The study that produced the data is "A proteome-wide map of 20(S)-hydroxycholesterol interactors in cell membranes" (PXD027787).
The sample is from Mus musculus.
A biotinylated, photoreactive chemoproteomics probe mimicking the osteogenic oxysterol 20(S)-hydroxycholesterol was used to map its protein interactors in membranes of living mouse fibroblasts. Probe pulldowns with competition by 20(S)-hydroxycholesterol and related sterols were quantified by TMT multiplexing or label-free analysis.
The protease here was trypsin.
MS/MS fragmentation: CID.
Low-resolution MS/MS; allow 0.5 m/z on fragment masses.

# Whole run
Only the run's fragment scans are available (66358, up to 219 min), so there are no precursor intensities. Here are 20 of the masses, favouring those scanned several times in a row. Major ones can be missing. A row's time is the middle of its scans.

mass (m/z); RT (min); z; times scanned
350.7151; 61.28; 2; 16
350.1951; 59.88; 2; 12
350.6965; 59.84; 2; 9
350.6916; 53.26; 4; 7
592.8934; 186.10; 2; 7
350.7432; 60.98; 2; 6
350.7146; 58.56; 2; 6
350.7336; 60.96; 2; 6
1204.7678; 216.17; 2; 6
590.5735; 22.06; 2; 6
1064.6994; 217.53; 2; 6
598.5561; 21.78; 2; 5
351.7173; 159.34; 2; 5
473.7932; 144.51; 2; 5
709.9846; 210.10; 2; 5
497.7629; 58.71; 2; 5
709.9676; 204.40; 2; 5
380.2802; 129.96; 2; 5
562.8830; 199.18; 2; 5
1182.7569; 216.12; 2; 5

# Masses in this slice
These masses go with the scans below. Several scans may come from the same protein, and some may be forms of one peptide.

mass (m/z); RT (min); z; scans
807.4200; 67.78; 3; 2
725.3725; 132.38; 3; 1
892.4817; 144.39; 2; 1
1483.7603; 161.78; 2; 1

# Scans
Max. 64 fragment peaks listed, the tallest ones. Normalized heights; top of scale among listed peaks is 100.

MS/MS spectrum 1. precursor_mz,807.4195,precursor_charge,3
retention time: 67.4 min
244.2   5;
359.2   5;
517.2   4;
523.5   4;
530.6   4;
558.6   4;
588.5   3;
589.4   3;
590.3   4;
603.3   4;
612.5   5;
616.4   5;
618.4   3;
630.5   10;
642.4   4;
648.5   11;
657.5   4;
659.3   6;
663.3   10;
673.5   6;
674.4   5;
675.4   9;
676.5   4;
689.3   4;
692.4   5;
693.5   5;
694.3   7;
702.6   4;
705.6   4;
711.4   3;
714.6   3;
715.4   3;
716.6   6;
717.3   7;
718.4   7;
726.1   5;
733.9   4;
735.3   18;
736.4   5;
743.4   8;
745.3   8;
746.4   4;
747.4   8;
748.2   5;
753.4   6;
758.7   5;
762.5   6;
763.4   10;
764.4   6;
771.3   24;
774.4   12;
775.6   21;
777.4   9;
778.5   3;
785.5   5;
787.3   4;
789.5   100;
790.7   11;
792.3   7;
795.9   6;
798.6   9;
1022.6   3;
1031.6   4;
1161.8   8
Proposed peptide: (tmt)-K(tmt)GTENGVN(deam)GTVTSNGADSPR
Probability correct: 0.20
Runners-up: (tmt)-K(tmt)GTEN(deam)GVNGTVTSNGADSPR, probability 0.10
Ions assigned, assuming the first: 716.6 [y7]; 785.5 [y8-H2O]; 1161.8 [y12]

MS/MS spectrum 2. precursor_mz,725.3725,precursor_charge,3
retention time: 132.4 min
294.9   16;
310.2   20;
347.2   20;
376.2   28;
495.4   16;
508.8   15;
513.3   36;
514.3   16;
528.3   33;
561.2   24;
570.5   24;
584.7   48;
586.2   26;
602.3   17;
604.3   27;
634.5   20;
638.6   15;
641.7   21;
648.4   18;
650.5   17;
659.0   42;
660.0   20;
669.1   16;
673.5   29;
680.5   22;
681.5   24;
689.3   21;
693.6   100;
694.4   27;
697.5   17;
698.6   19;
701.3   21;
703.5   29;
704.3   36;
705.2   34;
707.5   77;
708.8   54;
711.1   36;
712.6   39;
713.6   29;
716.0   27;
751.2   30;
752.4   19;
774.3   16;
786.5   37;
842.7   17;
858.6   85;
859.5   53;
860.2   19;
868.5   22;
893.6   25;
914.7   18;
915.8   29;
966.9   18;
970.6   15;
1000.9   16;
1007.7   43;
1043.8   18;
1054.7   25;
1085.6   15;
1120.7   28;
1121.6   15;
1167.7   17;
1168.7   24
Proposed peptide: (tmt)-DTNLGQPVIQQFEQDGR
Probability correct: 0.99
Ions assigned: 347.2 [y3]; 561.2 [y9 2+]; 584.7 [b9 2+]; 604.3 [y5]; 648.4 [b10 2+]; 659.0 [y11 2+]; 673.5 [b4]; 712.6 [b11 2+]; 751.2 [y6 or y13 2+]; 858.6 [b6]; 859.5 [b6 M+1]; 914.7 [b14 2+]; 915.8 [y16 2+]; 1000.9 [b16 2+]; 1007.7 [y8]; 1054.7 [b8]; 1120.7 [y9]; 1121.6 [y9 M+1]; 1167.7 [b9]

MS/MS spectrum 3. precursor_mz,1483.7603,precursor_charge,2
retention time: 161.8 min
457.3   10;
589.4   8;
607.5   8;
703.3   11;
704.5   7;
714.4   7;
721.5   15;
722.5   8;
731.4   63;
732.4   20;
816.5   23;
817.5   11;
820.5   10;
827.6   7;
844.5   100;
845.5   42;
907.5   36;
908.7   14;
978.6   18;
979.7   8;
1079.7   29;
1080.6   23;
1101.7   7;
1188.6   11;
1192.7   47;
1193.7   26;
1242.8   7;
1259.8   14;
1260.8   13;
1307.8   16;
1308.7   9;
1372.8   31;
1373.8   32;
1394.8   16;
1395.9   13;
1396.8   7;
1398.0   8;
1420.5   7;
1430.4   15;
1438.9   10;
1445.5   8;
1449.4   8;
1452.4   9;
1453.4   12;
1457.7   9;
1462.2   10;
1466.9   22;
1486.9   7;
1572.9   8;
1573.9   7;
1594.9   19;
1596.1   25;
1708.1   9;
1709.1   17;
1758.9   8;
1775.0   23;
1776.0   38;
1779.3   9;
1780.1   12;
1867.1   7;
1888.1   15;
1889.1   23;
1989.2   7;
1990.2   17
Proposed peptide: (tmt)-NLC(cam)NIPC(cam)SALLSSDITASVNC(cam)AK(tmt)
Probability correct: 0.99
Ions assigned: 457.3 [b2]; 589.4 [a3 or y3-H2O]; 607.5 [y3]; 714.4 [b4-NH3]; 721.5 [y4]; 722.5 [y4 M+1]; 731.4 [b4]; 732.4 [b4 M+1]; 816.5 [a5]; 820.5 [y5]; 827.6 [b5-NH3]; 844.5 [b5]; 845.5 [b5 M+1]; 907.5 [y6]; 908.7 [y6 M+1]; 978.6 [y7]; 979.7 [y7 M+1]; 1079.7 [y8]; 1080.6 [y8 M+1]; 1101.7 [b7]; 1188.6 [b8]; 1192.7 [y9]; 1193.7 [y9 M+1]; 1242.8 [b9-NH3]; 1259.8 [b9]; 1260.8 [b9 M+1]; 1307.8 [y10]; 1308.7 [y10 M+1]; 1372.8 [b10]; 1373.8 [b10 M+1]; 1394.8 [y11]; 1395.9 [y11 M+1]; 1572.9 [b12]; 1573.9 [b12 M+1]; 1594.9 [y13]; 1708.1 [y14]; 1775.0 [b14]; 1888.1 [b15]; 1989.2 [b16]

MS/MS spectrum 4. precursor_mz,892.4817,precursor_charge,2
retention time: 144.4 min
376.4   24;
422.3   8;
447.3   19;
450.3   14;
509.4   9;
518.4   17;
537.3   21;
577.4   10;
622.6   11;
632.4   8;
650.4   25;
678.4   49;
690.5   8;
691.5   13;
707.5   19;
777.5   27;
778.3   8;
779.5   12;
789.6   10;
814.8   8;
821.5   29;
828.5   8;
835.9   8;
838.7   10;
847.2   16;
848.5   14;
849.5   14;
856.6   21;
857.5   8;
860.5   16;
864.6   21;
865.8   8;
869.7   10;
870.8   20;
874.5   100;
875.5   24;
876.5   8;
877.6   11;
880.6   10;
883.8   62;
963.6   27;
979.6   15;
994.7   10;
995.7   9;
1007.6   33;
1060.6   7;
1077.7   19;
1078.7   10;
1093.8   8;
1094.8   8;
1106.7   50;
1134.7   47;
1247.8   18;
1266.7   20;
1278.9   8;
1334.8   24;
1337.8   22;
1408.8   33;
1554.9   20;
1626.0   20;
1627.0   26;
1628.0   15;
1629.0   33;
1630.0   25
Proposed peptide: (tmt)-GYSLGNWVC(cam)AAK(tmt)
Probability correct: 0.99
Ions assigned: 376.4 [y1]; 422.3 [a2]; 447.3 [y2]; 450.3 [b2]; 509.4 [a3]; 518.4 [y3]; 537.3 [b3]; 622.6 [a4]; 632.4 [b4-H2O]; 650.4 [b4]; 678.4 [y4]; 707.5 [b5]; 777.5 [y5]; 778.3 [y5 M+1]; 821.5 [b6]; 883.8 [prec-H2O 2+]; 963.6 [y6]; 979.6 [a7]; 1007.6 [b7]; 1060.6 [y7-NH3]; 1077.7 [y7]; 1078.7 [y7 M+1]; 1106.7 [b8]; 1134.7 [y8]; 1247.8 [y9]; 1266.7 [b9]; 1334.8 [y10]; 1337.8 [b10]; 1408.8 [b11]

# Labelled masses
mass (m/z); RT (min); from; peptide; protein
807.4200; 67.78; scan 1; (tmt)-K(tmt)GTENGVN(deam)GTVTSNGADSPR (only a guess); Tram1, if the peptide is right
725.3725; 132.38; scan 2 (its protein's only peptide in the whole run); (tmt)-DTNLGQPVIQQFEQDGR; F3 (rests on one peptide)
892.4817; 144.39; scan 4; (tmt)-GYSLGNWVC(cam)AAK(tmt); LYZ of Gallus gallus, a contaminant
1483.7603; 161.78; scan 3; (tmt)-NLC(cam)NIPC(cam)SALLSSDITASVNC(cam)AK(tmt); LYZ of Gallus gallus, a contaminant

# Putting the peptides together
- Scans 3 and 4: 2 peptides of Lysozyme C (LYZ, P00698, Gallus gallus), a common contaminant. These scans cover residues 40-51 and 92-114 of its 147 residues.